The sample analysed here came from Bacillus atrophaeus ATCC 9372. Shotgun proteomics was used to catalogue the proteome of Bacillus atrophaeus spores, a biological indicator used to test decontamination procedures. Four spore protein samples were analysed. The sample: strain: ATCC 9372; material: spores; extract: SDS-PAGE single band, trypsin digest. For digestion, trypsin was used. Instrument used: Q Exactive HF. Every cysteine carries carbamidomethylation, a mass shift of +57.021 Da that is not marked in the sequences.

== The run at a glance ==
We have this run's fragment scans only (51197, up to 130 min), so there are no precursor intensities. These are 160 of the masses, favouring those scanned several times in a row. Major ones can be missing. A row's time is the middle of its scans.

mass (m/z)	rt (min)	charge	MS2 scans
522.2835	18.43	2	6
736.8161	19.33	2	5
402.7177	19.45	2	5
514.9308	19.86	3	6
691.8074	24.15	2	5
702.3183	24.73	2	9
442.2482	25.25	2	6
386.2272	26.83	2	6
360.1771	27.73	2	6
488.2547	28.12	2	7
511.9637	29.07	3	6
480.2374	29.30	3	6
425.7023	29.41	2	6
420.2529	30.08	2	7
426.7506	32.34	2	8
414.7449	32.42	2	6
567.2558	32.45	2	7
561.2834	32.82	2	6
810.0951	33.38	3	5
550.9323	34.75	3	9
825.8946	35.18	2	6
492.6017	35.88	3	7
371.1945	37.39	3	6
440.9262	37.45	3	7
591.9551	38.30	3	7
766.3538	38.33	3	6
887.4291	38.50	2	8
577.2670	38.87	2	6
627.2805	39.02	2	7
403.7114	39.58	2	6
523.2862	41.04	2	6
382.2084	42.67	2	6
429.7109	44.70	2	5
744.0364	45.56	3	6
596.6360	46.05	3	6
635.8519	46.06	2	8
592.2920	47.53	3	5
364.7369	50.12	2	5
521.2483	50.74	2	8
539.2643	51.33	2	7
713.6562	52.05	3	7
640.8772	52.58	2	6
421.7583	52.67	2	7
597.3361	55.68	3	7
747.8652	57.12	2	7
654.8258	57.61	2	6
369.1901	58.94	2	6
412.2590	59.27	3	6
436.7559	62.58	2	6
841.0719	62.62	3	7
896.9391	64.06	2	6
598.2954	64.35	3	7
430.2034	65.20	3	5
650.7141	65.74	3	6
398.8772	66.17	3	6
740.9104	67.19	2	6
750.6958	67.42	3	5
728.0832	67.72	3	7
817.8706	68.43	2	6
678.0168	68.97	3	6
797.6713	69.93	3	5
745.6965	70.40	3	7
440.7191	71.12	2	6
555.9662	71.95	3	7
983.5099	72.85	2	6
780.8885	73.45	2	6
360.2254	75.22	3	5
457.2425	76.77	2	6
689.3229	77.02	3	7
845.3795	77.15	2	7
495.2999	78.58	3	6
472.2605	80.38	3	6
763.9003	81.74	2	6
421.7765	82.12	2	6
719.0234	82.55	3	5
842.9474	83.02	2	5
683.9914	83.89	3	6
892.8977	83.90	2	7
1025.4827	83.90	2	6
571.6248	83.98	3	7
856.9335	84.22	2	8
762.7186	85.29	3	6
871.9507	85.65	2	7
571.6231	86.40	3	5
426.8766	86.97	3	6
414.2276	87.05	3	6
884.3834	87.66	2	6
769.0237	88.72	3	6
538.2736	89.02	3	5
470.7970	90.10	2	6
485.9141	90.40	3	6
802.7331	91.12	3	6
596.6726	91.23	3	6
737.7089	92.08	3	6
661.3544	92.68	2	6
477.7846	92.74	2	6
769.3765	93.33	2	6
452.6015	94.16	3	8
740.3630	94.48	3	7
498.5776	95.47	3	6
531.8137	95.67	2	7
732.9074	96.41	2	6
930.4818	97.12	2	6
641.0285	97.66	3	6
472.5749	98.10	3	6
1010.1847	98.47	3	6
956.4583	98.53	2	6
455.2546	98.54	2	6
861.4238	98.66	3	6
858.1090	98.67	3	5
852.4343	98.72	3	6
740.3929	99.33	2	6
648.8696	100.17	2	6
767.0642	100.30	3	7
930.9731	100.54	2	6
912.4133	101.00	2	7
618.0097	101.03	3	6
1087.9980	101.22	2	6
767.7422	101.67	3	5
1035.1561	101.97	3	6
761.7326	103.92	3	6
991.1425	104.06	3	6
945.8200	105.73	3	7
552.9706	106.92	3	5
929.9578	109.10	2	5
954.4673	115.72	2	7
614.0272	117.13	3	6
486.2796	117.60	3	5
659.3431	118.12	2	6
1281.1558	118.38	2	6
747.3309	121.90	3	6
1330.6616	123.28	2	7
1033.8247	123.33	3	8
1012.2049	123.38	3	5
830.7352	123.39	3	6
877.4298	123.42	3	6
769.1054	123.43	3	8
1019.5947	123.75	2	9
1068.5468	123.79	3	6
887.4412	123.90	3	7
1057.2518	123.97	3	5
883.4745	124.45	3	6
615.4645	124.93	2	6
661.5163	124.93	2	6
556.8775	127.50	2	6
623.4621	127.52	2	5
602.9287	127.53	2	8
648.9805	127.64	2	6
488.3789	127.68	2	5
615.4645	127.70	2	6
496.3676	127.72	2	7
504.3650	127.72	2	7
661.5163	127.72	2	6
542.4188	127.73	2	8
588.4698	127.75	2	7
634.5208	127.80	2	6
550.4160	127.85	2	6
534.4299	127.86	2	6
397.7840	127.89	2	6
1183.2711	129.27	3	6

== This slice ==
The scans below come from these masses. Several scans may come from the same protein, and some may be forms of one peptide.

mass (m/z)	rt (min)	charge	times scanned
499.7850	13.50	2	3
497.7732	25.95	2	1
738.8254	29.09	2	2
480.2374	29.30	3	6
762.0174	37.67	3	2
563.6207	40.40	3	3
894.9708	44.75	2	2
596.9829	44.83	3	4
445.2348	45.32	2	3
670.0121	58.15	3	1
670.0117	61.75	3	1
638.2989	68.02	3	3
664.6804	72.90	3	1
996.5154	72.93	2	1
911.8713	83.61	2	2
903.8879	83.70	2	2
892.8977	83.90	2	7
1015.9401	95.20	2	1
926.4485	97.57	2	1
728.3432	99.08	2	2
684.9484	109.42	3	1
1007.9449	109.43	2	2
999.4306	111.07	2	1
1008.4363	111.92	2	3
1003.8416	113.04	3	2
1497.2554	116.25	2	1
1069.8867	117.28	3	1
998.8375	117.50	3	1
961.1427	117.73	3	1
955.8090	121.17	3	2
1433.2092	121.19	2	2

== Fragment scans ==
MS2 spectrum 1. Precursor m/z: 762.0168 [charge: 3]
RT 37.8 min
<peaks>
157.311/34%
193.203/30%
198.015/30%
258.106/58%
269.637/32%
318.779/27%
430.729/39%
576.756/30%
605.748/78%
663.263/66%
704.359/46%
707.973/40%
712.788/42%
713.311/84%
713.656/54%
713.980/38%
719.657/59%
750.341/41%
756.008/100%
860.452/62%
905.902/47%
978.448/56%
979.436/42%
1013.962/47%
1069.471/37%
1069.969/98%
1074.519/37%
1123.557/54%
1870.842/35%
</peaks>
First choice: GAEAANTGKGSLDDVGVKAENDK with a calcium ion in place of two protons (+37.947 Da) (unlocalised) (low, 40%)
From: Oligopeptide ABC transporter (Binding lipoprotein) (BATR1942_03350, A0ABM5LUU7), if the peptide is right
Fragment matches:
b3: 258.106
y8^2: 430.729
b13^2: 605.748
b14^2: 663.263
y6: 704.359
b15^2: 712.788
precursor-18^3: 756.008
y8: 860.452
y19^2: 978.448
y20^2: 1013.962
b22^2: 1069.471
y21-17^2: 1069.969
y10: 1074.519

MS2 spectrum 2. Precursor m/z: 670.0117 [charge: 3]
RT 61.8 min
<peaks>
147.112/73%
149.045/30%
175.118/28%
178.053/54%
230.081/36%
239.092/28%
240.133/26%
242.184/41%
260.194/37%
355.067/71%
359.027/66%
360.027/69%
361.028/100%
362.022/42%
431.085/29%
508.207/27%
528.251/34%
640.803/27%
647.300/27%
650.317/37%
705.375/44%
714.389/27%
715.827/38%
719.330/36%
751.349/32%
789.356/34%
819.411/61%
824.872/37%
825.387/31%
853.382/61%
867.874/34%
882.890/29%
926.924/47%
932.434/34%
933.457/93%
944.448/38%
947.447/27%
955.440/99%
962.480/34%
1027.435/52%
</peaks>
First choice: LKNINMTM[Oxidation]INNTNTELK (fairly high, 90%); else LKNINM[Oxidation]TMINNTNTELK (very low, 10%)
Localization is not certain.
From: Oligopeptide ABC transporter (Binding lipoprotein) (BATR1942_03350, A0ABM5LUU7)
Fragment matches (best match):
y1: 147.112
b2: 242.184
y2: 260.194
y6: 705.375
b6: 714.389
b13-17^2: 751.349
y7: 819.411
y8: 933.457
b8-18: 944.448
b8: 962.480

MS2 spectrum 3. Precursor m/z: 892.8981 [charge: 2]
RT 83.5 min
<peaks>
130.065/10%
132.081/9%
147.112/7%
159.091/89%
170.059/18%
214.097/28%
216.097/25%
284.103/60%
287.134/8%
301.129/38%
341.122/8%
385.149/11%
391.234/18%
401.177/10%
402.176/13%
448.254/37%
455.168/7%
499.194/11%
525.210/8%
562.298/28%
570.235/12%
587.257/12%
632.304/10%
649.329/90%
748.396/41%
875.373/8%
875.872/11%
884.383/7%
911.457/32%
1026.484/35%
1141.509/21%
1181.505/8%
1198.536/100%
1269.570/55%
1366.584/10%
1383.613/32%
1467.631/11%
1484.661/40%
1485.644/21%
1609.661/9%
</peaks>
First choice: WNTNAGDDYVSNGPFK (high, 99%)
From: Oligopeptide ABC transporter (Binding lipoprotein) (BATR1942_03350, A0ABM5LUU7)
Fragment matches:
y1: 147.112
imm(W): 159.091
internal NT: 216.097
b2-17: 284.103
internal TNA: 287.134
b2: 301.129
b3-17: 385.149
y3: 391.234
internal NTNA: 401.177
b3: 402.176
y4: 448.254
b4-17: 499.194
y5: 562.298
b5-17: 570.235
b5: 587.257
y6-17: 632.304
y6: 649.329
y7: 748.396
precursor-17^2: 884.383
y8: 911.457
y9: 1026.484
y10: 1141.509
y11-17: 1181.505
y11: 1198.536
y12: 1269.570
y13-17: 1366.584
y13: 1383.613
y14-17: 1467.631
y14: 1484.661

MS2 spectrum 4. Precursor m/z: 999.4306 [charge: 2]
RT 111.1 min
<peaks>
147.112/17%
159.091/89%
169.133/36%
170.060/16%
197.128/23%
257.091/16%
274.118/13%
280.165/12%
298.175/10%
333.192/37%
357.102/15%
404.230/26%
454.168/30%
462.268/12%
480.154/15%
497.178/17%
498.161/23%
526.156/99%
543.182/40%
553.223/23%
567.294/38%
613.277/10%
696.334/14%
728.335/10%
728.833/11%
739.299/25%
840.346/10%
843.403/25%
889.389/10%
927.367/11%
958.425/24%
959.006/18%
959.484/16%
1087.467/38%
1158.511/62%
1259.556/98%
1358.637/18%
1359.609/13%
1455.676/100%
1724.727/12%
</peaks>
First choice: WSN[Ammonia-loss]GDPVTAEDFEYAWK (medium, 70%)
From: Oligopeptide ABC transporter (Binding lipoprotein) (BATR1942_03350, A0ABM5LUU7), if the peptide is right
Fragment matches:
y1: 147.112
imm(W): 159.091
internal PV-28: 169.133
internal PV: 197.128
b2: 274.118
internal PVT-18: 280.165
internal PVT: 298.175
y2: 333.192
internal SN[Ammonia-loss]GD: 357.102
y3: 404.230
b5-17: 526.156
b5: 543.182
y4: 567.294
internal PVTAED: 613.277
y5: 696.334
y12^2: 728.335
y12^2+i: 728.833
b7: 739.299
b8: 840.346
y6: 843.403
y7: 958.425
y8: 1087.467
y9: 1158.511
y10: 1259.556
y11: 1358.637
y12: 1455.676
y15: 1724.727

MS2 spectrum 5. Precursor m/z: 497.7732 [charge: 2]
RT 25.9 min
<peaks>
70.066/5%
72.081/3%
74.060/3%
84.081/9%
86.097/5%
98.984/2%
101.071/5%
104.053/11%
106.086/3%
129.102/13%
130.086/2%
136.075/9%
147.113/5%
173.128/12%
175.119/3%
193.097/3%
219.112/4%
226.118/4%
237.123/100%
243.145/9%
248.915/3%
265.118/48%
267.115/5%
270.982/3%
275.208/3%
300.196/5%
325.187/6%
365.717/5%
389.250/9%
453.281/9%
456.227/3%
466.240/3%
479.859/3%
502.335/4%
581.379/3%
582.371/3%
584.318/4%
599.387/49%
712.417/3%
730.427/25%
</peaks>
First choice: TYMPINKK (high, 99%)
From: Oligopeptide ABC transporter (Binding lipoprotein) (BATR1942_03350, A0ABM5LUU7)
Fragment matches:
imm(P): 70.066
a1: 74.060
imm(K-17): 84.081
imm(L/I): 86.097
imm(M): 104.053
y1-18: 129.102
y1-17: 130.086
imm(Y): 136.075
y1: 147.113
a2: 237.123
internal NK: 243.145
b2: 265.118
y2: 275.208
y5^2: 300.196
internal PIN: 325.187
y6^2: 365.717
y3: 389.250
internal PINK: 453.281
internal MPIN: 456.227
y4: 502.335
y5: 599.387
y6: 730.427

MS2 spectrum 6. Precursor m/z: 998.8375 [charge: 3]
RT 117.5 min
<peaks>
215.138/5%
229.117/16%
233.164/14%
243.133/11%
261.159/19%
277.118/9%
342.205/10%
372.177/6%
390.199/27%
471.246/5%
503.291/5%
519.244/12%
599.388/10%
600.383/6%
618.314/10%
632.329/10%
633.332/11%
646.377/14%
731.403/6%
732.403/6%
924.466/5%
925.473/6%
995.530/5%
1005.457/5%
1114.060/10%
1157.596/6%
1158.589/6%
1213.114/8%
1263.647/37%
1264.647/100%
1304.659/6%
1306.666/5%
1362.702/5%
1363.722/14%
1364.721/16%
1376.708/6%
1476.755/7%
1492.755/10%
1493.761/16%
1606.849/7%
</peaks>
First choice: VELNNPTPYFTQ[Deamidated]LTAFYTYMPINKK (medium, 65%); else VELNNPTPYFTQLTAFYTYMPIN[Deamidated]KK (very low, 5%)
Localization is not certain.
From: Oligopeptide ABC transporter (Binding lipoprotein) (BATR1942_03350, A0ABM5LUU7), if the peptide is right
Fragment matches (best match):
b2: 229.117
b3: 342.205
y5: 599.388
y18^2: 1114.060
y9: 1157.596
y9+i: 1158.589
y20^2: 1213.114
y10: 1304.659
y12: 1476.755

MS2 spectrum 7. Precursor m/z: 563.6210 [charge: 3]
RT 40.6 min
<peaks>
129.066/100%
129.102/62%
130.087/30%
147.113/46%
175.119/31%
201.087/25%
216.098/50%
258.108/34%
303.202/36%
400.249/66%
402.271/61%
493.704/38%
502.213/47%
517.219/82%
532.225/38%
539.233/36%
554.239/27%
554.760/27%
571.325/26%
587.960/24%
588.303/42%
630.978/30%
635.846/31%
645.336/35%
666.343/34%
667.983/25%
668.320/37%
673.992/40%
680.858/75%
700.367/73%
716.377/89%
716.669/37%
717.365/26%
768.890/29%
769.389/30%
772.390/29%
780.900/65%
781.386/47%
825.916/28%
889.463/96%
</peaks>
First choice: GAEAANTGKGSLDDVGVK (fairly high, 90%)
From: Oligopeptide ABC transporter (Binding lipoprotein) (BATR1942_03350, A0ABM5LUU7)
Fragment matches:
b2: 129.066
y1-18: 129.102
y1-17: 130.087
y1: 147.113
b3: 258.108
y3: 303.202
y4: 402.271
y13^2: 645.336
y14^2: 680.858
y15^2: 716.377
y16-17^2: 772.390
y16^2: 780.900
y9: 889.463

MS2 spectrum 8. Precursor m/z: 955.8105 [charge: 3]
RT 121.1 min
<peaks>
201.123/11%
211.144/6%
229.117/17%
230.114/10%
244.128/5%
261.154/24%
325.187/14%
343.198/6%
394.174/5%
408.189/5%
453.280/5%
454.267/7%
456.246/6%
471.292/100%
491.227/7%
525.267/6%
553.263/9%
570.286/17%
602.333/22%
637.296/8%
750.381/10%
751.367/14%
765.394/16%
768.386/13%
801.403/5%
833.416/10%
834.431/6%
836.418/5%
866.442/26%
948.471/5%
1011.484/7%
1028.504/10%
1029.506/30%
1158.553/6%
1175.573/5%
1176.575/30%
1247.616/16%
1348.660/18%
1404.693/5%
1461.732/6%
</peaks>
First choice: VELNNPTPYFTQLTAFYTYMPINK (high, 99%)
From: Oligopeptide ABC transporter (Binding lipoprotein) (BATR1942_03350, A0ABM5LUU7)
Fragment matches:
a2: 201.123
internal PI: 211.144
b2: 229.117
internal TQ: 230.114
y2-17: 244.128
y2: 261.154
internal PIN: 325.187
internal TQL: 343.198
internal PYF: 408.189
y4-18: 453.280
y4-17: 454.267
b4: 456.246
y4: 471.292
b5-17: 553.263
b5: 570.286
y5: 602.333
internal PYFTQ: 637.296
b7-18: 750.381
b7-17: 751.367
y6: 765.394
b7: 768.386
y7: 866.442
b9-17: 1011.484
b9: 1028.504
y8: 1029.506
b10-17: 1158.553
b10: 1175.573
y9: 1176.575
y10: 1247.616
y11: 1348.660
b12: 1404.693
y12: 1461.732

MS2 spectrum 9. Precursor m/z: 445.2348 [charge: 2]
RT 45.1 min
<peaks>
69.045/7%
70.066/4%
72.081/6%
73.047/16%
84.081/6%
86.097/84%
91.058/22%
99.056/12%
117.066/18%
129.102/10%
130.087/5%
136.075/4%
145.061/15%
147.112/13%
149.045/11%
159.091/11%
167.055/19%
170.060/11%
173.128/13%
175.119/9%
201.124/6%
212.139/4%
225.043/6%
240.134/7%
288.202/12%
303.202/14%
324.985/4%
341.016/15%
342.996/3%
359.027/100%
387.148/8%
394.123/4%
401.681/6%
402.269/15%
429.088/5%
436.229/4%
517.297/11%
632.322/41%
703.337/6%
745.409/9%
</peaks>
Against scan 7, this peptide measures about 799.39 Da lighter. Shared peaks include scan 7's y1, y3 and y4.
First choice: GSLDDVGVK (high, 99%)
From: Oligopeptide ABC transporter (Binding lipoprotein) (BATR1942_03350, A0ABM5LUU7)
Fragment matches:
imm(V): 72.081
imm(K-17): 84.081
imm(L/I): 86.097
a2: 117.066
y1-18: 129.102
y1-17: 130.087
b2: 145.061
y1: 147.112
internal SL-28: 173.128
internal SL: 201.124
b3-18: 240.134
y3: 303.202
internal DDVG: 387.148
y4: 402.269
precursor-18^2: 436.229
y5: 517.297
y6: 632.322
y7: 745.409

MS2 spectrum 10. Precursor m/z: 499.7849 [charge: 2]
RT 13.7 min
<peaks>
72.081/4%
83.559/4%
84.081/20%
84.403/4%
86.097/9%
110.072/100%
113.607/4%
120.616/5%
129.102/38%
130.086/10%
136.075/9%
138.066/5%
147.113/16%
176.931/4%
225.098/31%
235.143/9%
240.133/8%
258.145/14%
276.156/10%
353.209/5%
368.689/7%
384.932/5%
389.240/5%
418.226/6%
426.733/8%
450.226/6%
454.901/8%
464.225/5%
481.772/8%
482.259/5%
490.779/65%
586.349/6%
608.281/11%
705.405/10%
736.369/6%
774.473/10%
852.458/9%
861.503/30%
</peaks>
First choice: HSGSIKLEK (high, 99%)
From: Oligopeptide ABC transporter (Binding lipoprotein) (BATR1942_03350, A0ABM5LUU7)
Fragment matches:
imm(K-17): 84.081
imm(L/I): 86.097
imm(H): 110.072
y1-18: 129.102
y1-17: 130.086
y1: 147.113
b2: 225.098
y2-18: 258.145
y2: 276.156
b7-18^2: 353.209
y3: 389.240
b8^2: 426.733
b5-18: 464.225
precursor-18^2: 490.779
b7-18: 705.405
y7: 774.473
b8: 852.458
y8: 861.503

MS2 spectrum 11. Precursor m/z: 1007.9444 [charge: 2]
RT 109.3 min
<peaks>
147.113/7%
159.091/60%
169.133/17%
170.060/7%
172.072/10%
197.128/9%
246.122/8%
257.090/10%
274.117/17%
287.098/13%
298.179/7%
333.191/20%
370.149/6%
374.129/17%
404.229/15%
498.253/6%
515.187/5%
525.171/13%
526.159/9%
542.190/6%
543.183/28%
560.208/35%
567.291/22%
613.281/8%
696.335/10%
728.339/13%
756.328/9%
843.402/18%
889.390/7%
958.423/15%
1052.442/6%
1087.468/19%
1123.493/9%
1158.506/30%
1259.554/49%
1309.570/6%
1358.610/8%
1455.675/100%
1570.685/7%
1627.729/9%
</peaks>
First choice: WSNGDPVTAEDFEYAWK (high, 99%)
From: Oligopeptide ABC transporter (Binding lipoprotein) (BATR1942_03350, A0ABM5LUU7)
Fragment matches:
y1: 147.113
imm(W): 159.091
internal PV-28: 169.133
internal NG: 172.072
internal PV: 197.128
a2: 246.122
b2: 274.117
internal NGD: 287.098
y2: 333.191
b3-18: 370.149
internal SNGD: 374.129
y3: 404.229
internal PVTAE: 498.253
b5-17: 543.183
b5: 560.208
y4: 567.291
internal PVTAED: 613.281
y5: 696.335
y12^2: 728.339
b7: 756.328
y6: 843.402
y7: 958.423
y8: 1087.468
y9: 1158.506
y10: 1259.554
y11: 1358.610
y12: 1455.675
y13: 1570.685
y14: 1627.729

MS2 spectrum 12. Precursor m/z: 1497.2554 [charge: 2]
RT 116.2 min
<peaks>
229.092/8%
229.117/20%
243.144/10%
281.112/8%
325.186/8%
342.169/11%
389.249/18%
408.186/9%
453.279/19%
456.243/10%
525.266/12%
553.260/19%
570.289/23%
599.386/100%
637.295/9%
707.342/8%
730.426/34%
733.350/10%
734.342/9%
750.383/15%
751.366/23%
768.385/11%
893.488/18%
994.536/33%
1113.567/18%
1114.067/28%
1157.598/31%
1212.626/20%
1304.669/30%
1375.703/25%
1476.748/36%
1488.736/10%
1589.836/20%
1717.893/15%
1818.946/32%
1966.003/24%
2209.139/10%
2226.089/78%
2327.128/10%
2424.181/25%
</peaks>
Compared with scan 8, this peptide measures about 128.09 Da heavier. Recurring here: that scan's b2, b4, b5 and b7. Moved by the same mass: that scan's y2 to 389.249 (y3 here), y4 to 599.386 (y5 here), y5 to 730.426 (y6 here), y6 to 893.488 (y7 here), y7 to 994.536 (y8 here).
First choice: VELNNPTPYFTQLTAFYTYMPINKK (high, 99%)
From: Oligopeptide ABC transporter (Binding lipoprotein) (BATR1942_03350, A0ABM5LUU7)
Fragment matches:
internal NN: 229.092
b2: 229.117
internal NK: 243.144
internal PIN: 325.186
y3: 389.249
internal PINK: 453.279
b4: 456.243
b5-17: 553.260
b5: 570.289
y5: 599.386
internal PYFTQ: 637.295
internal PTPYFT: 707.342
y6: 730.426
b7-18: 750.383
b7-17: 751.366
b7: 768.385
y7: 893.488
y8: 994.536
y18^2: 1113.567
y18^2+i: 1114.067
y9: 1157.598
y10: 1304.669
y11: 1375.703
y12: 1476.748
precursor-17^2: 1488.736
y13: 1589.836
y14: 1717.893
y15: 1818.946
y16: 1966.003

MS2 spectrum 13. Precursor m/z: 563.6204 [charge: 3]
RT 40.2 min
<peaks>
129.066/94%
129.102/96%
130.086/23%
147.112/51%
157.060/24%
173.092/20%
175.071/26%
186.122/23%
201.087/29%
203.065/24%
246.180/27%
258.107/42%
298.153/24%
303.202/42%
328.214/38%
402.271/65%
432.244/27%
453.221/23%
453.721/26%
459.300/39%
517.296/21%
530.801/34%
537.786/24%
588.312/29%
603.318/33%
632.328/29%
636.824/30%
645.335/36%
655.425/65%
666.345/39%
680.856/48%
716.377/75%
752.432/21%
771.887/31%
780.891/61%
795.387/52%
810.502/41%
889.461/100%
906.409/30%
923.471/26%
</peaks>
The same precursor as scan 7 and at about the same time. Shared peaks include scan 7's y1, y3, y4, y9, y13^2, y14^2, y15^2 and y16^2.
First choice: GAEAANTGKGSLDDVGVK (high, 99%)
From: Oligopeptide ABC transporter (Binding lipoprotein) (BATR1942_03350, A0ABM5LUU7)
Fragment matches:
b2: 129.066
y1-18: 129.102
y1-17: 130.086
y1: 147.112
internal AE-28: 173.092
internal GK: 186.122
internal AE: 201.087
y2: 246.180
b3: 258.107
y3: 303.202
y4: 402.271
y5: 517.296
y11^2: 537.786
y12^2: 588.312
y6: 632.328
y13-17^2: 636.824
y13^2: 645.335
y14^2: 680.856
y15^2: 716.377
b17^2: 771.887
y16^2: 780.891
y9: 889.461

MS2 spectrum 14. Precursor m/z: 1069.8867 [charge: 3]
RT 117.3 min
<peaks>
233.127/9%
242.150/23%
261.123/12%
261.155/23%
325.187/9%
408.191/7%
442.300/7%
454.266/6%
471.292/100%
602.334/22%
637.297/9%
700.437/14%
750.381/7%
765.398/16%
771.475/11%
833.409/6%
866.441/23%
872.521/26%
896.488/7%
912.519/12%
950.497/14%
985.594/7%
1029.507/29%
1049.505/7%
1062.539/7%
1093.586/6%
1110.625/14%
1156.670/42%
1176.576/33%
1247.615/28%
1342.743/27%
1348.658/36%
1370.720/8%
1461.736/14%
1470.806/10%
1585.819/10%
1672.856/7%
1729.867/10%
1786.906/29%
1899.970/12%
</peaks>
Relative to scan 8, this peptide measures about 342.23 Da heavier. Recurring here: scan 8's y5, y6, y7, y8, y9, y10, y11 and y12. Moved by the same mass: scan 8's b5 to 912.519 (b8 here), b7 to 1110.625 (b10 here), b9 to 1370.720 (b12 here).
First choice: TLKVELNNPTPYFTQLTAFYTYMPINK (high, 99%)
From: Oligopeptide ABC transporter (Binding lipoprotein) (BATR1942_03350, A0ABM5LUU7)
Fragment matches:
internal PY-28: 233.127
internal QL: 242.150
internal PY: 261.123
y2: 261.155
internal PIN: 325.187
internal PYF: 408.191
b4: 442.300
y4-17: 454.266
y4: 471.292
y5: 602.334
internal PYFTQ: 637.297
internal PYFTQL: 750.381
y6: 765.398
y7: 866.441
b8: 912.519
y8: 1029.507
y17^2: 1049.505
b10-17: 1093.586
b10: 1110.625
y9: 1176.576
y10: 1247.615
a12: 1342.743
y11: 1348.658
b12: 1370.720
y12: 1461.736
y14-18: 1672.856
b15-17: 1729.867

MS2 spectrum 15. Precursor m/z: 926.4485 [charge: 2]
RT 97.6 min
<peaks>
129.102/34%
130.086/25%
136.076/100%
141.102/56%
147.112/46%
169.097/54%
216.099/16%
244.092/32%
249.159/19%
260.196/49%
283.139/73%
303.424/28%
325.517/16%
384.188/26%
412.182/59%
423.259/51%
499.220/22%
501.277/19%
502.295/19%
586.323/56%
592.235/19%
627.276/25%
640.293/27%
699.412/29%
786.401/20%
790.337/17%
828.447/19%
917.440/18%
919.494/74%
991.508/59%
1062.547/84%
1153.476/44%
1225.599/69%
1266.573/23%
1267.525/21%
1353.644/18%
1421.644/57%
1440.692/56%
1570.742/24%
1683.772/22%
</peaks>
First choice: PANESQYAYELYYIK (high, 99%)
From: Oligopeptide ABC transporter (Binding lipoprotein) (BATR1942_03350, A0ABM5LUU7)
Fragment matches:
y1-18: 129.102
y1-17: 130.086
imm(Y): 136.076
a2: 141.102
y1: 147.112
b2: 169.097
internal SQ: 216.099
internal NE: 244.092
y2: 260.196
b3: 283.139
a4: 384.188
b4: 412.182
y3: 423.259
b5: 499.220
y4: 586.323
b6: 627.276
y5: 699.412
b7: 790.337
y6: 828.447
precursor-18^2: 917.440
y7: 991.508
y8: 1062.547
b10: 1153.476
y9: 1225.599
b11: 1266.573
y11: 1440.692
y13: 1683.772

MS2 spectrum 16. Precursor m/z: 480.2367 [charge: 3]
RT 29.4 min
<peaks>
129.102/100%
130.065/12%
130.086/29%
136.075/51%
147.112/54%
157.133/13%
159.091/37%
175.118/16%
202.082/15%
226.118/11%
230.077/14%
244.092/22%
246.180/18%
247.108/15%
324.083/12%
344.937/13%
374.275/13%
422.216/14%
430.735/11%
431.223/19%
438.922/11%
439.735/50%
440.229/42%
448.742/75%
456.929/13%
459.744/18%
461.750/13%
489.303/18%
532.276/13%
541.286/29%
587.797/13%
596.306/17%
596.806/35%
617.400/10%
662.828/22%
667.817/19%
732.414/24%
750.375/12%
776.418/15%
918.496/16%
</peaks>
First choice: NDQYWDKDKVK (high, 99%)
From: Oligopeptide ABC transporter (Binding lipoprotein) (BATR1942_03350, A0ABM5LUU7)
Fragment matches:
y1-18: 129.102
y1-17: 130.086
imm(Y): 136.075
y1: 147.112
imm(W): 159.091
a2: 202.082
b2: 230.077
internal DQ: 244.092
y2: 246.180
y3: 374.275
y4: 489.303
y8-18^2: 532.276
y8^2: 541.286
y9-18^2: 596.306
y9-17^2: 596.806
y5: 617.400
y10^2: 662.828
y6: 732.414
y7: 918.496

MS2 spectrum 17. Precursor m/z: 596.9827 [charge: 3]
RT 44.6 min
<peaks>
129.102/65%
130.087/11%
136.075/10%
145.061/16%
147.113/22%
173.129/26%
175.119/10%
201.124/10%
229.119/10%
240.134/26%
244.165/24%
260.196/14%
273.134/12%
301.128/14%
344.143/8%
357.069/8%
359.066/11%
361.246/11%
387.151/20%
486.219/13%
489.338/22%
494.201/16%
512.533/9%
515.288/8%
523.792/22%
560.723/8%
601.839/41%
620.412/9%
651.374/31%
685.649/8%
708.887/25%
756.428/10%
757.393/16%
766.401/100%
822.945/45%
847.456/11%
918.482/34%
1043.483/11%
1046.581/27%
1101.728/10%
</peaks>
First choice: GSLDDVGVKAENDKTLK (high, 99%)
From: Oligopeptide ABC transporter (Binding lipoprotein) (BATR1942_03350, A0ABM5LUU7)
Fragment matches:
y1-18: 129.102
y1-17: 130.087
b2: 145.061
y1: 147.113
internal SL-28: 173.129
internal SL: 201.124
internal LD: 229.119
b3-18: 240.134
y2: 260.196
internal LDD: 344.143
y3: 361.246
internal DDVG: 387.151
y4: 489.338
y9^2: 523.792
y11^2: 601.839
y12^2: 651.374
y13^2: 708.887
y14-18^2: 757.393
y14^2: 766.401
y15^2: 822.945
y7: 847.456
y8: 918.482
y9: 1046.581

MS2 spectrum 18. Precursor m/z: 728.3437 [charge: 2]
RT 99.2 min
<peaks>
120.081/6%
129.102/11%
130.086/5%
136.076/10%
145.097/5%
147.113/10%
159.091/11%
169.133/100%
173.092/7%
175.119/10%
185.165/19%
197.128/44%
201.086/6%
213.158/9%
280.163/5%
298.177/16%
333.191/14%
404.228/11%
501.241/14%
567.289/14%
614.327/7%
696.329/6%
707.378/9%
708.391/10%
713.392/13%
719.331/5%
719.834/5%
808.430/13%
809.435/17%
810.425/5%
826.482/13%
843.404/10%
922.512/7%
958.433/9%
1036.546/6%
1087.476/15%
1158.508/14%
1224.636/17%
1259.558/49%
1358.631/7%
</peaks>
Relative to scan 11, this peptide measures about 559.20 Da lighter. Shared peaks include that scan's y4, y5, y6, y7, y8, y9, y10 and y11. Moved by the same mass: that scan's b7 to 197.128 (b2 here).
First choice: PVTAEDFEYAWK (high, 99%)
From: Oligopeptide ABC transporter (Binding lipoprotein) (BATR1942_03350, A0ABM5LUU7)
Fragment matches:
imm(F): 120.081
y1-18: 129.102
y1-17: 130.086
imm(Y): 136.076
internal TA-28: 145.097
y1: 147.113
imm(W): 159.091
a2: 169.133
internal TA: 173.092
b2: 197.128
internal AE: 201.086
b3-18: 280.163
b3: 298.177
y2: 333.191
y3: 404.228
y4: 567.289
y5: 696.329
precursor-18^2: 719.331
precursor-17^2: 719.834
y6: 843.404
y7: 958.433
y8: 1087.476
y9: 1158.508
y10: 1259.558
y11: 1358.631

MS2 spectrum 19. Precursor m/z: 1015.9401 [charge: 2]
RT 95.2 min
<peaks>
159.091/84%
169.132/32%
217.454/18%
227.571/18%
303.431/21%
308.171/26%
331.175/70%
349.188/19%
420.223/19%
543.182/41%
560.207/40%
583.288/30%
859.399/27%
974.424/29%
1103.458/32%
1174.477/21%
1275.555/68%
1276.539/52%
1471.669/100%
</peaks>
Against scan 11, this peptide measures about 15.99 Da heavier. Recurring here: that scan's b5. Shifted by that mass: scan 11's y2 to 349.188, y3 to 420.223, y4 to 583.288, y6 to 859.399, y7 to 974.424.
First choice: WSNGDPVTAEDFEYAW[Oxidation]K (medium, 75%)
From: Oligopeptide ABC transporter (Binding lipoprotein) (BATR1942_03350, A0ABM5LUU7), if the peptide is right
Fragment matches:
imm(W): 159.091
y2-18: 331.175
y2: 349.188
y3: 420.223
b5-17: 543.182
b5: 560.207
y4: 583.288
y6: 859.399
y7: 974.424
y8: 1103.458
y10: 1275.555
y12: 1471.669

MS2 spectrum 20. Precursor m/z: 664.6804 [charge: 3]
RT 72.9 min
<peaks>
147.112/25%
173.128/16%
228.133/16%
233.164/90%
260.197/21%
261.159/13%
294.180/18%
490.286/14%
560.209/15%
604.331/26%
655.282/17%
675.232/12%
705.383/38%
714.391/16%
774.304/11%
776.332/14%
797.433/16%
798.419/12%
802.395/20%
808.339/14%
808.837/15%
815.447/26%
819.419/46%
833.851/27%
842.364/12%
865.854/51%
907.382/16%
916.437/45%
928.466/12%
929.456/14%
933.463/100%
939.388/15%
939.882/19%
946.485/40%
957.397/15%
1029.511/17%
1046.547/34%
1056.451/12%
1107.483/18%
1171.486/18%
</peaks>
Relative to scan 2, this peptide measures about 15.99 Da lighter. The peaks in common include scan 2's b6, y1, y2, y6, y7 and y8. Shifted by that mass: scan 2's b8 to 946.485.
First choice: LKNINMTMINNTNTELK (high, 99%)
From: Oligopeptide ABC transporter (Binding lipoprotein) (BATR1942_03350, A0ABM5LUU7)
Fragment matches:
y1: 147.112
internal NI: 228.133
y2: 260.197
y4: 490.286
y5: 604.331
y6: 705.383
b6: 714.391
b7-18: 797.433
b7-17: 798.419
b14^2: 802.395
b7: 815.447
y7: 819.419
y8-17: 916.437
b8-18: 928.466
b8-17: 929.456
y8: 933.463
b8: 946.485
y9-17: 1029.511
y9: 1046.547

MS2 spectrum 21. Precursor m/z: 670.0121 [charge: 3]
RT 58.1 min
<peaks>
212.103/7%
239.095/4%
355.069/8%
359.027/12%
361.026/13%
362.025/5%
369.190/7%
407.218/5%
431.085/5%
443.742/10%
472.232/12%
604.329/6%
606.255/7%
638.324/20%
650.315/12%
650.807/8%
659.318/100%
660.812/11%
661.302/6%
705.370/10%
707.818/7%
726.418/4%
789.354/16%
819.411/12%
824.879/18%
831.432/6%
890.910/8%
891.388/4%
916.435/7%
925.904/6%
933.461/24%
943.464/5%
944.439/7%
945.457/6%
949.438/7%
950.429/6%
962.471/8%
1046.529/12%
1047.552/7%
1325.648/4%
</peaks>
The same precursor as scan 2, but 4 min earlier. A modification may sit on another residue here, which would move the fragments between the two sites. Recurring here: that scan's b8, y6, y7 and y8.
First choice: LKNINM[Oxidation]TMINNTNTELK (fairly high, 85%)
From: Oligopeptide ABC transporter (Binding lipoprotein) (BATR1942_03350, A0ABM5LUU7)
Fragment matches:
b7-18^2: 407.218
y5: 604.329
y6: 705.370
y7: 819.411
b7: 831.432
y8-17: 916.435
y8: 933.461
b8-17: 945.457
b8: 962.471
y9: 1046.529

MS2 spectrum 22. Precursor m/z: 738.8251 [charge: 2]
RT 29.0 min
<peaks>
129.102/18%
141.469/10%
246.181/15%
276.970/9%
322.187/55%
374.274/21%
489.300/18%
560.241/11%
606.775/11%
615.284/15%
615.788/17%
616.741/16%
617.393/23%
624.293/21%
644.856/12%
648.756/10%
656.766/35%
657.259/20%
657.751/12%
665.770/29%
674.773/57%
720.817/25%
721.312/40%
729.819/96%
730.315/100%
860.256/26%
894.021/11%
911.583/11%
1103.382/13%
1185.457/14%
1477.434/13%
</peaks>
Relative to scan 16, this peptide measures about 37.95 Da heavier. The peaks in common include scan 16's y2, y3, y4 and y5.
First choice: NDQYWDKDKVK + a calcium ion in place of two protons (+37.947 Da) (site open) (fairly high, 90%)
From: Oligopeptide ABC transporter (Binding lipoprotein) (BATR1942_03350, A0ABM5LUU7)
Fragment matches:
y1-18: 129.102
y2: 246.181
y3: 374.274
y4: 489.300
y5: 617.393
b10-18^2: 656.766
b10-17^2: 657.259
b10^2: 665.770
precursor-18^2: 729.819
precursor-17^2: 730.315
b6: 860.256
b8: 1103.382

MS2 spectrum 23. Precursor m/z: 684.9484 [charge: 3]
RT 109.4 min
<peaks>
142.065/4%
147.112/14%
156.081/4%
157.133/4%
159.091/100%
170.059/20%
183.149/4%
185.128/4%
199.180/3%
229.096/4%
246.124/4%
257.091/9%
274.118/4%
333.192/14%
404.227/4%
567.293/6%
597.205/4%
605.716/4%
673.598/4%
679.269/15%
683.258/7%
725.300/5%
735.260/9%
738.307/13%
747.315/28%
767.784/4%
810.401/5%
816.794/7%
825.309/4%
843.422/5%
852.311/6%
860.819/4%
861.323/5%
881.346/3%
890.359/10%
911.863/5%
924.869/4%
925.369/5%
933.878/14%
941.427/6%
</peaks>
First choice: WSNGDPVTAEDFEYAWK with a calcium ion in place of two protons (+37.947 Da); the site is not settled (low, 40%)
From: Oligopeptide ABC transporter (Binding lipoprotein) (BATR1942_03350, A0ABM5LUU7), if the peptide is right
Fragment matches:
y1: 147.112
imm(W): 159.091
a2: 246.124
b2: 274.118
y2: 333.192
y3: 404.227
y4: 567.293
precursor-17^3: 679.269
y12^2: 747.315
y15^2: 890.359
y16-18^2: 924.869
y16-17^2: 925.369
y16^2: 933.878

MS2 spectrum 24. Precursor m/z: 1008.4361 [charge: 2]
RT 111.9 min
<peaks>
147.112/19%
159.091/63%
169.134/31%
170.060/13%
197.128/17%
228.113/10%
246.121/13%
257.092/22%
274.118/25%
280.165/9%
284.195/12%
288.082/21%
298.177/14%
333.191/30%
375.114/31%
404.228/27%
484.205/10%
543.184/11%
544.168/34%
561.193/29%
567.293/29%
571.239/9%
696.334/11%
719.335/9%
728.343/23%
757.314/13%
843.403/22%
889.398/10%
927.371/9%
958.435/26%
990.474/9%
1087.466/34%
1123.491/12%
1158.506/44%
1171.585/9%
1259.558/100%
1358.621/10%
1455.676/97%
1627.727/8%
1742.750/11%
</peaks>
Compared with scan 11, the neutral mass is about 0.98 Da heavier. Shared peaks include that scan's y7, y8, y9, y10, y11, y12, y12^2 and y14. Shifted by that mass: scan 11's b5 to 561.193, b7 to 757.314.
First choice: WSN[Deamidated]GDPVTAEDFEYAWK (high, 99%)
From: Oligopeptide ABC transporter (Binding lipoprotein) (BATR1942_03350, A0ABM5LUU7)
Fragment matches:
y1: 147.112
imm(W): 159.091
internal PV-28: 169.134
internal PV: 197.128
a2: 246.121
b2: 274.118
internal PVT-18: 280.165
internal N[Deamidated]GD: 288.082
internal PVT: 298.177
y2: 333.191
internal SN[Deamidated]GD: 375.114
y3: 404.228
b5-18: 543.184
b5-17: 544.168
b5: 561.193
y4: 567.293
y9-17^2: 571.239
y5: 696.334
y12-18^2: 719.335
y12^2: 728.343
b7: 757.314
y6: 843.403
y7: 958.435
y8: 1087.466
y9: 1158.506
y10: 1259.558
y11: 1358.621
y12: 1455.676
y14: 1627.727
y15: 1742.750

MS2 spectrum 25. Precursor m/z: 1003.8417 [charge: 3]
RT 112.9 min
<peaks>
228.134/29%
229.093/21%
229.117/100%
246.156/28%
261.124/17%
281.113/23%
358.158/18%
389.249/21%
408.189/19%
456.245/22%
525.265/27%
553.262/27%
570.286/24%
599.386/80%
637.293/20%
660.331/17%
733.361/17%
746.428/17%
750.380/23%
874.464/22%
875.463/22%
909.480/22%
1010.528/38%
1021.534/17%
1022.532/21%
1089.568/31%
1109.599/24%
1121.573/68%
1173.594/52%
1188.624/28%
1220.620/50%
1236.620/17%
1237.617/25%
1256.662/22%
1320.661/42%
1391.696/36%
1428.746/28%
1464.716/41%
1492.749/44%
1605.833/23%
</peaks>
Compared with scan 12, the neutral mass is about 16.01 Da heavier. The peaks in common include scan 12's b2, b4, b5, y3 and y5. Shifted by that mass: that scan's y6 to 746.428, y7 to 909.480, y8 to 1010.528, y9 to 1173.594, y10 to 1320.661.
First choice: VELNNPTPYFTQLTAFYTYM[Oxidation]PINKK (high, 99%)
From: Oligopeptide ABC transporter (Binding lipoprotein) (BATR1942_03350, A0ABM5LUU7)
Fragment matches:
internal LN: 228.134
internal NN: 229.093
b2: 229.117
internal PY: 261.124
y3: 389.249
internal PYF: 408.189
b4: 456.245
b5-17: 553.262
b5: 570.286
y5: 599.386
internal PYFTQ: 637.293
y6: 746.428
b7-18: 750.380
y7: 909.480
y8: 1010.528
y18-64^2: 1089.568
y9-64: 1109.599
y18^2: 1121.573
y9: 1173.594
y20^2: 1220.620
y10-64: 1256.662
y10: 1320.661
y11: 1391.696
y12-64: 1428.746
y12: 1492.749
y13: 1605.833
Likely co-fragmented peptide: FTEEDFNTFTIEGLDAR/2 at m/z 1002.96, with y2 246.156, y6 660.331, y8 874.464, y9 1021.534, y11 1236.620

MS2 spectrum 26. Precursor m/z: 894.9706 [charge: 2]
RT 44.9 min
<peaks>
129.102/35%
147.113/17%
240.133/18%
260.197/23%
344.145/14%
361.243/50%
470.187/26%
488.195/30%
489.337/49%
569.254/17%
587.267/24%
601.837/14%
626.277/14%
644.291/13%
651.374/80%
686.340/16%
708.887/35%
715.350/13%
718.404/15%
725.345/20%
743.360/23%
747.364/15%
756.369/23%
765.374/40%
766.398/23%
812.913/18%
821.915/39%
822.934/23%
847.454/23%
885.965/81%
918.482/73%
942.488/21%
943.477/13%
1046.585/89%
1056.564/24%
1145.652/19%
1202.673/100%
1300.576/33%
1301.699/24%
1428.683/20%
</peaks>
The same neutral mass as scan 17, in a different charge state and at about the same time. Recurring here: that scan's y7, y8, y9, y11^2, y12^2, y13^2, y14^2 and y15^2.
First choice: GSLDDVGVKAENDKTLK (high, 99%)
From: Oligopeptide ABC transporter (Binding lipoprotein) (BATR1942_03350, A0ABM5LUU7)
Fragment matches:
y1-18: 129.102
y1: 147.113
b3-18: 240.133
y2: 260.197
internal LDD: 344.145
y3: 361.243
b5-18: 470.187
b5: 488.195
y4: 489.337
b6-18: 569.254
b6: 587.267
y11^2: 601.837
b7-18: 626.277
b7: 644.291
y12^2: 651.374
y13^2: 708.887
y6: 718.404
b8-18: 725.345
b8: 743.360
b15-18^2: 756.369
b15^2: 765.374
y14^2: 766.398
b16-18^2: 812.913
b16^2: 821.915
y15^2: 822.934
y7: 847.454
precursor-18^2: 885.965
y8: 918.482
b10: 942.488
y9: 1046.585
y10: 1145.652
y11: 1202.673
b13: 1300.576
b14: 1428.683

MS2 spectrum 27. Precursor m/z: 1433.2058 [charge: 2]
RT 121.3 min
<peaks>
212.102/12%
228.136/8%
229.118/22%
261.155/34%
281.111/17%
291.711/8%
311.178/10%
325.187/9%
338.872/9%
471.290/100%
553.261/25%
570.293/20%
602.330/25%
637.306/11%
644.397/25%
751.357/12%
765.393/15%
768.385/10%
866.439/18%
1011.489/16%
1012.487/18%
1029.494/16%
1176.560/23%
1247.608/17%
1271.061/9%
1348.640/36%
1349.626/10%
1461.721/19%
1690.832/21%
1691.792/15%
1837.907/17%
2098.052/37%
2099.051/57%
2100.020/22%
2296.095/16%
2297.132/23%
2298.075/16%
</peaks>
The same neutral mass as scan 8, in a different charge state and at about the same time. Recurring here: that scan's y5, y6, y7, y8, y9, y10, y11 and y12.
First choice: VELNNPTPYFTQLTAFYTYMPINK (high, 99%)
From: Oligopeptide ABC transporter (Binding lipoprotein) (BATR1942_03350, A0ABM5LUU7)
Fragment matches:
internal NP: 212.102
b2: 229.118
y2: 261.155
internal PIN: 325.187
y4: 471.290
b5-17: 553.261
b5: 570.293
y5: 602.330
b7-17: 751.357
y6: 765.393
b7: 768.385
y7: 866.439
b9-17: 1011.489
y8-17: 1012.487
y8: 1029.494
y9: 1176.560
y10: 1247.608
y11: 1348.640
y12: 1461.721
y14: 1690.832
y15: 1837.907
y17: 2098.052
y17+i: 2099.051
y19: 2296.095

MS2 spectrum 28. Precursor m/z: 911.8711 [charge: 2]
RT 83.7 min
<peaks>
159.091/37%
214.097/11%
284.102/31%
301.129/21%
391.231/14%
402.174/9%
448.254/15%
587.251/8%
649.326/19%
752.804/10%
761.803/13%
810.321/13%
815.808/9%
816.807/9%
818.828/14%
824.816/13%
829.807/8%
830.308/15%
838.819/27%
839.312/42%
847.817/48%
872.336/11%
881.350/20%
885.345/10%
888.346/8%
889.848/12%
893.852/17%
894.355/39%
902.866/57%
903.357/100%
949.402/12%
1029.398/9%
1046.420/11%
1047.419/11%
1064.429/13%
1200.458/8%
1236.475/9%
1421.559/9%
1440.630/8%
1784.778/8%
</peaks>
Relative to scan 3, the neutral mass is about 37.95 Da heavier. The peaks in common include that scan's b2, b3, b5, y3, y4 and y6. Moved by the same mass: that scan's y9 to 1064.429, y11 to 1236.475, y13 to 1421.559.
First choice: WNTNAGDDYVSNGPFK with a calcium ion in place of two protons (+37.947 Da); the site is not settled (fairly high, 90%)
From: Oligopeptide ABC transporter (Binding lipoprotein) (BATR1942_03350, A0ABM5LUU7)
Fragment matches:
imm(W): 159.091
b2-17: 284.102
b2: 301.129
y3: 391.231
b3: 402.174
y4: 448.254
b5: 587.251
y6: 649.326
y14-18^2: 752.804
y14^2: 761.803
y15-17^2: 810.321
y15^2: 818.828
precursor-18^2: 902.866
precursor-17^2: 903.357
y9-18: 1046.420
y9-18+i: 1047.419
y9: 1064.429
y11: 1236.475
y13: 1421.559

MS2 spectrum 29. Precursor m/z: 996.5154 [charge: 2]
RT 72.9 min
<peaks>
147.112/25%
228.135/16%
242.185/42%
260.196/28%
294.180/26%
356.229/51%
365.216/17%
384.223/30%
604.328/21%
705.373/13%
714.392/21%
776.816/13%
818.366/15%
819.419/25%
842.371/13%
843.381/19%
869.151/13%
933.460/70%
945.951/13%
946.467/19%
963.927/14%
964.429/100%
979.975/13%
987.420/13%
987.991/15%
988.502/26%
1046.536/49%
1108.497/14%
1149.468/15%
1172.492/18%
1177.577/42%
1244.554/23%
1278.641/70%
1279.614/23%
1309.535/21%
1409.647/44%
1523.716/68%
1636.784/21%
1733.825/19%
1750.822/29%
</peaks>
Same neutral mass as scan 20, in a different charge state and at about the same time. Recurring here: scan 20's b8, y1, y2, y5, y6, y7, y8 and y9.
First choice: LKNINMTMINNTNTELK (high, 99%)
From: Oligopeptide ABC transporter (Binding lipoprotein) (BATR1942_03350, A0ABM5LUU7)
Fragment matches:
y1: 147.112
internal NI: 228.135
b2: 242.185
y2: 260.196
b3: 356.229
y5: 604.328
y6: 705.373
b6: 714.392
y7: 819.419
y8: 933.460
b8: 946.467
precursor-17^2: 987.991
y9: 1046.536
y10: 1177.577
y11: 1278.641
y13: 1523.716
y14: 1636.784
y15-17: 1733.825
y15: 1750.822

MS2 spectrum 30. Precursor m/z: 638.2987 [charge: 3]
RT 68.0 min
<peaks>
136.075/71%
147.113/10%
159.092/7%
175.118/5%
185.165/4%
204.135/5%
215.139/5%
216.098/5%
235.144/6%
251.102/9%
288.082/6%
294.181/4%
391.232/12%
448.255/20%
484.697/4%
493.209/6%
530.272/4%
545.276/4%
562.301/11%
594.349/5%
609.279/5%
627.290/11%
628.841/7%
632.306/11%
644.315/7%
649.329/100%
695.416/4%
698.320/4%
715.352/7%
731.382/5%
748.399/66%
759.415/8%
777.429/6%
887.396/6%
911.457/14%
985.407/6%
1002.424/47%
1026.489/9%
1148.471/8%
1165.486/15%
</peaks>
Against scan 3, the neutral mass is about 128.09 Da heavier. Recurring here: that scan's y1, y3, y4, y5, y6, y7, y8 and y9. Shifted by that mass: that scan's b3 to 530.272 (b4 here), b5 to 715.352 (b6 here).
First choice: KWNTNAGDDYVSNGPFK (high, 99%)
From: Oligopeptide ABC transporter (Binding lipoprotein) (BATR1942_03350, A0ABM5LUU7)
Fragment matches:
imm(Y): 136.075
y1: 147.113
imm(W): 159.092
internal NT: 216.098
internal GDD: 288.082
y2: 294.181
y3: 391.232
y4: 448.255
b9-17^2: 493.209
b4: 530.272
y5-17: 545.276
y5: 562.301
b5-17: 627.290
b5: 644.315
y6: 649.329
b6-17: 698.320
b6: 715.352
y7: 748.399
b8: 887.396
y8: 911.457
b9-17: 985.407
b9: 1002.424
y9: 1026.489
b10-17: 1148.471
b10: 1165.486

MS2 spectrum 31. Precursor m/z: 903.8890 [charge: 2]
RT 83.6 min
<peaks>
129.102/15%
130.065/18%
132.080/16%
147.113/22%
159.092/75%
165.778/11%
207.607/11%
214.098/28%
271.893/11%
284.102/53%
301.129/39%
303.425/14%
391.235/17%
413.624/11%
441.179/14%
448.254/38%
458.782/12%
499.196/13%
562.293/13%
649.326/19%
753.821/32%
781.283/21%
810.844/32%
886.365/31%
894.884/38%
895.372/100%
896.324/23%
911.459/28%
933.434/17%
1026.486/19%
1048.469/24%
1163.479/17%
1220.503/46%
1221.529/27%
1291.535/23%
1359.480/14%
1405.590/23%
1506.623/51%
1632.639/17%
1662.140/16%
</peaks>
Relative to scan 3, the neutral mass is about 21.98 Da heavier. Recurring here: scan 3's b2, y1, y3, y4, y5, y6, y8 and y9. Shifted by that mass: that scan's y10 to 1163.479, y11 to 1220.503, y12 to 1291.535, y13 to 1405.590, y14 to 1506.623.
First choice: WNTNAGDDYVSNGPFK with a sodium ion in place of a proton (+21.982 Da); the site is not settled (fairly high, 90%)
From: Oligopeptide ABC transporter (Binding lipoprotein) (BATR1942_03350, A0ABM5LUU7)
Fragment matches:
y1-18: 129.102
y1: 147.113
imm(W): 159.092
b2-17: 284.102
b2: 301.129
y3: 391.235
y4: 448.254
b4-17: 499.196
y5: 562.293
y6: 649.326
y14^2: 753.821
b7: 781.283
y15^2: 810.844
precursor-18^2: 894.884
precursor-17^2: 895.372
b8: 896.324
y8: 911.459
y9: 1026.486
y10: 1163.479
y11: 1220.503
y12: 1291.535
y13: 1405.590
y14: 1506.623

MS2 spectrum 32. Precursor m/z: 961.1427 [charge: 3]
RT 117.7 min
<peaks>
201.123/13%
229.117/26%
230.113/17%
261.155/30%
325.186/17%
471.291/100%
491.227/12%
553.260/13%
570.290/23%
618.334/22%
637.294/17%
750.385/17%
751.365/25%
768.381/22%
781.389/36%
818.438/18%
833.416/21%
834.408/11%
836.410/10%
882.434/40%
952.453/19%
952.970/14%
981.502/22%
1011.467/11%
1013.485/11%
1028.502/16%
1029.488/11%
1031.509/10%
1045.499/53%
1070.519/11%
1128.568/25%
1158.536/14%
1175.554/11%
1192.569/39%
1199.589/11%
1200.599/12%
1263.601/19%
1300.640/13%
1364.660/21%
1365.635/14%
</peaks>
Compared with scan 8, this peptide measures about 16.00 Da heavier. Recurring here: scan 8's b2, b5, b7, b9, y2 and y4. Shifted by that mass: that scan's y6 to 781.389, y7 to 882.434, y8 to 1045.499, y9 to 1192.569, y10 to 1263.601.
First choice: VELNNPTPYFTQLTAFYTYM[Oxidation]PINK (high, 99%)
From: Oligopeptide ABC transporter (Binding lipoprotein) (BATR1942_03350, A0ABM5LUU7)
Fragment matches:
a2: 201.123
b2: 229.117
internal TQ: 230.113
y2: 261.155
internal PIN: 325.186
y4: 471.291
b5-17: 553.260
b5: 570.290
internal PYFTQ: 637.294
b7-18: 750.385
b7-17: 751.365
b7: 768.381
y6: 781.389
y7-64: 818.438
y7: 882.434
y8-64: 981.502
b9-17: 1011.467
b9: 1028.502
y8: 1045.499
y9-64: 1128.568
b10-17: 1158.536
y9: 1192.569
y10: 1263.601
y11: 1364.660

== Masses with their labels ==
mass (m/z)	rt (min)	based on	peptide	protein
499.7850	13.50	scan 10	HSGSIKLEK	Oligopeptide ABC transporter (Binding lipoprotein) (A0ABM5LUU7)
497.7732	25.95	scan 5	TYMPINKK	Oligopeptide ABC transporter (Binding lipoprotein) (A0ABM5LUU7)
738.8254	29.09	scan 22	NDQYWDKDKVK, carrying a calcium ion in place of two protons (+37.947 Da) at an undetermined site	Oligopeptide ABC transporter (Binding lipoprotein) (A0ABM5LUU7)
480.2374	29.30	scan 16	NDQYWDKDKVK	Oligopeptide ABC transporter (Binding lipoprotein) (A0ABM5LUU7)
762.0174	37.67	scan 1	GAEAANTGKGSLDDVGVKAENDK plus a calcium ion in place of two protons (+37.947 Da), site not determined (only a guess)	Oligopeptide ABC transporter (Binding lipoprotein) (A0ABM5LUU7), if the peptide is right
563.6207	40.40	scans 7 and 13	GAEAANTGKGSLDDVGVK	Oligopeptide ABC transporter (Binding lipoprotein) (A0ABM5LUU7)
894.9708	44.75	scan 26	GSLDDVGVKAENDKTLK	Oligopeptide ABC transporter (Binding lipoprotein) (A0ABM5LUU7)
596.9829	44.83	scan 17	GSLDDVGVKAENDKTLK	Oligopeptide ABC transporter (Binding lipoprotein) (A0ABM5LUU7)
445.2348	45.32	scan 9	GSLDDVGVK	Oligopeptide ABC transporter (Binding lipoprotein) (A0ABM5LUU7)
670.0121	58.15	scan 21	LKNINM[Oxidation]TMINNTNTELK	Oligopeptide ABC transporter (Binding lipoprotein) (A0ABM5LUU7)
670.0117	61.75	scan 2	LKNINMTM[Oxidation]INNTNTELK (site uncertain)	Oligopeptide ABC transporter (Binding lipoprotein) (A0ABM5LUU7)
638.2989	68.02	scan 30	KWNTNAGDDYVSNGPFK	Oligopeptide ABC transporter (Binding lipoprotein) (A0ABM5LUU7)
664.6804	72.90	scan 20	LKNINMTMINNTNTELK	Oligopeptide ABC transporter (Binding lipoprotein) (A0ABM5LUU7)
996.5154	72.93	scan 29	LKNINMTMINNTNTELK	Oligopeptide ABC transporter (Binding lipoprotein) (A0ABM5LUU7)
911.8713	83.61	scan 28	WNTNAGDDYVSNGPFK + a calcium ion in place of two protons (+37.947 Da) (site open)	Oligopeptide ABC transporter (Binding lipoprotein) (A0ABM5LUU7)
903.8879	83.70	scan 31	WNTNAGDDYVSNGPFK, carrying a sodium ion in place of a proton (+21.982 Da) at an undetermined site	Oligopeptide ABC transporter (Binding lipoprotein) (A0ABM5LUU7)
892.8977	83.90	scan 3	WNTNAGDDYVSNGPFK	Oligopeptide ABC transporter (Binding lipoprotein) (A0ABM5LUU7)
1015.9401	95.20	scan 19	WSNGDPVTAEDFEYAW[Oxidation]K (uncertain)	Oligopeptide ABC transporter (Binding lipoprotein) (A0ABM5LUU7), if the peptide is right
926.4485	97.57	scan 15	PANESQYAYELYYIK	Oligopeptide ABC transporter (Binding lipoprotein) (A0ABM5LUU7)
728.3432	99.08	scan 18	PVTAEDFEYAWK	Oligopeptide ABC transporter (Binding lipoprotein) (A0ABM5LUU7)
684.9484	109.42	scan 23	WSNGDPVTAEDFEYAWK + a calcium ion in place of two protons (+37.947 Da) (site open) (only a guess)	Oligopeptide ABC transporter (Binding lipoprotein) (A0ABM5LUU7), if the peptide is right
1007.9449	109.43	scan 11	WSNGDPVTAEDFEYAWK	Oligopeptide ABC transporter (Binding lipoprotein) (A0ABM5LUU7)
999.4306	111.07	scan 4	WSN[Ammonia-loss]GDPVTAEDFEYAWK (uncertain)	Oligopeptide ABC transporter (Binding lipoprotein) (A0ABM5LUU7), if the peptide is right
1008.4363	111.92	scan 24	WSN[Deamidated]GDPVTAEDFEYAWK	Oligopeptide ABC transporter (Binding lipoprotein) (A0ABM5LUU7)
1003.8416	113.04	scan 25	VELNNPTPYFTQLTAFYTYM[Oxidation]PINKK	Oligopeptide ABC transporter (Binding lipoprotein) (A0ABM5LUU7)
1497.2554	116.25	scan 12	VELNNPTPYFTQLTAFYTYMPINKK	Oligopeptide ABC transporter (Binding lipoprotein) (A0ABM5LUU7)
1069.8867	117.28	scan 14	TLKVELNNPTPYFTQLTAFYTYMPINK	Oligopeptide ABC transporter (Binding lipoprotein) (A0ABM5LUU7)
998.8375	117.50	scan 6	VELNNPTPYFTQ[Deamidated]LTAFYTYMPINKK (uncertain)	Oligopeptide ABC transporter (Binding lipoprotein) (A0ABM5LUU7), if the peptide is right
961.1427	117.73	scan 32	VELNNPTPYFTQLTAFYTYM[Oxidation]PINK	Oligopeptide ABC transporter (Binding lipoprotein) (A0ABM5LUU7)
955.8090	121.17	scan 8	VELNNPTPYFTQLTAFYTYMPINK	Oligopeptide ABC transporter (Binding lipoprotein) (A0ABM5LUU7)
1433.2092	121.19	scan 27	VELNNPTPYFTQLTAFYTYMPINK	Oligopeptide ABC transporter (Binding lipoprotein) (A0ABM5LUU7)

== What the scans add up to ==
- Scans 2, 3, 5, 7, 8, 9, 10, 11, 12, 13, 14, 15, 16, 17, 18, 20, 21, 22, 24, 25, 26, 27, 28, 29, 30, 31 and 32: 15 peptides of Oligopeptide ABC transporter (Binding lipoprotein) (BATR1942_03350, A0ABM5LUU7). These scans cover residues 110-126, 131-196, 203-219 and 225-261 of its 545 residues. Scans 1, 4, 6, 19 and 23 may belong here too.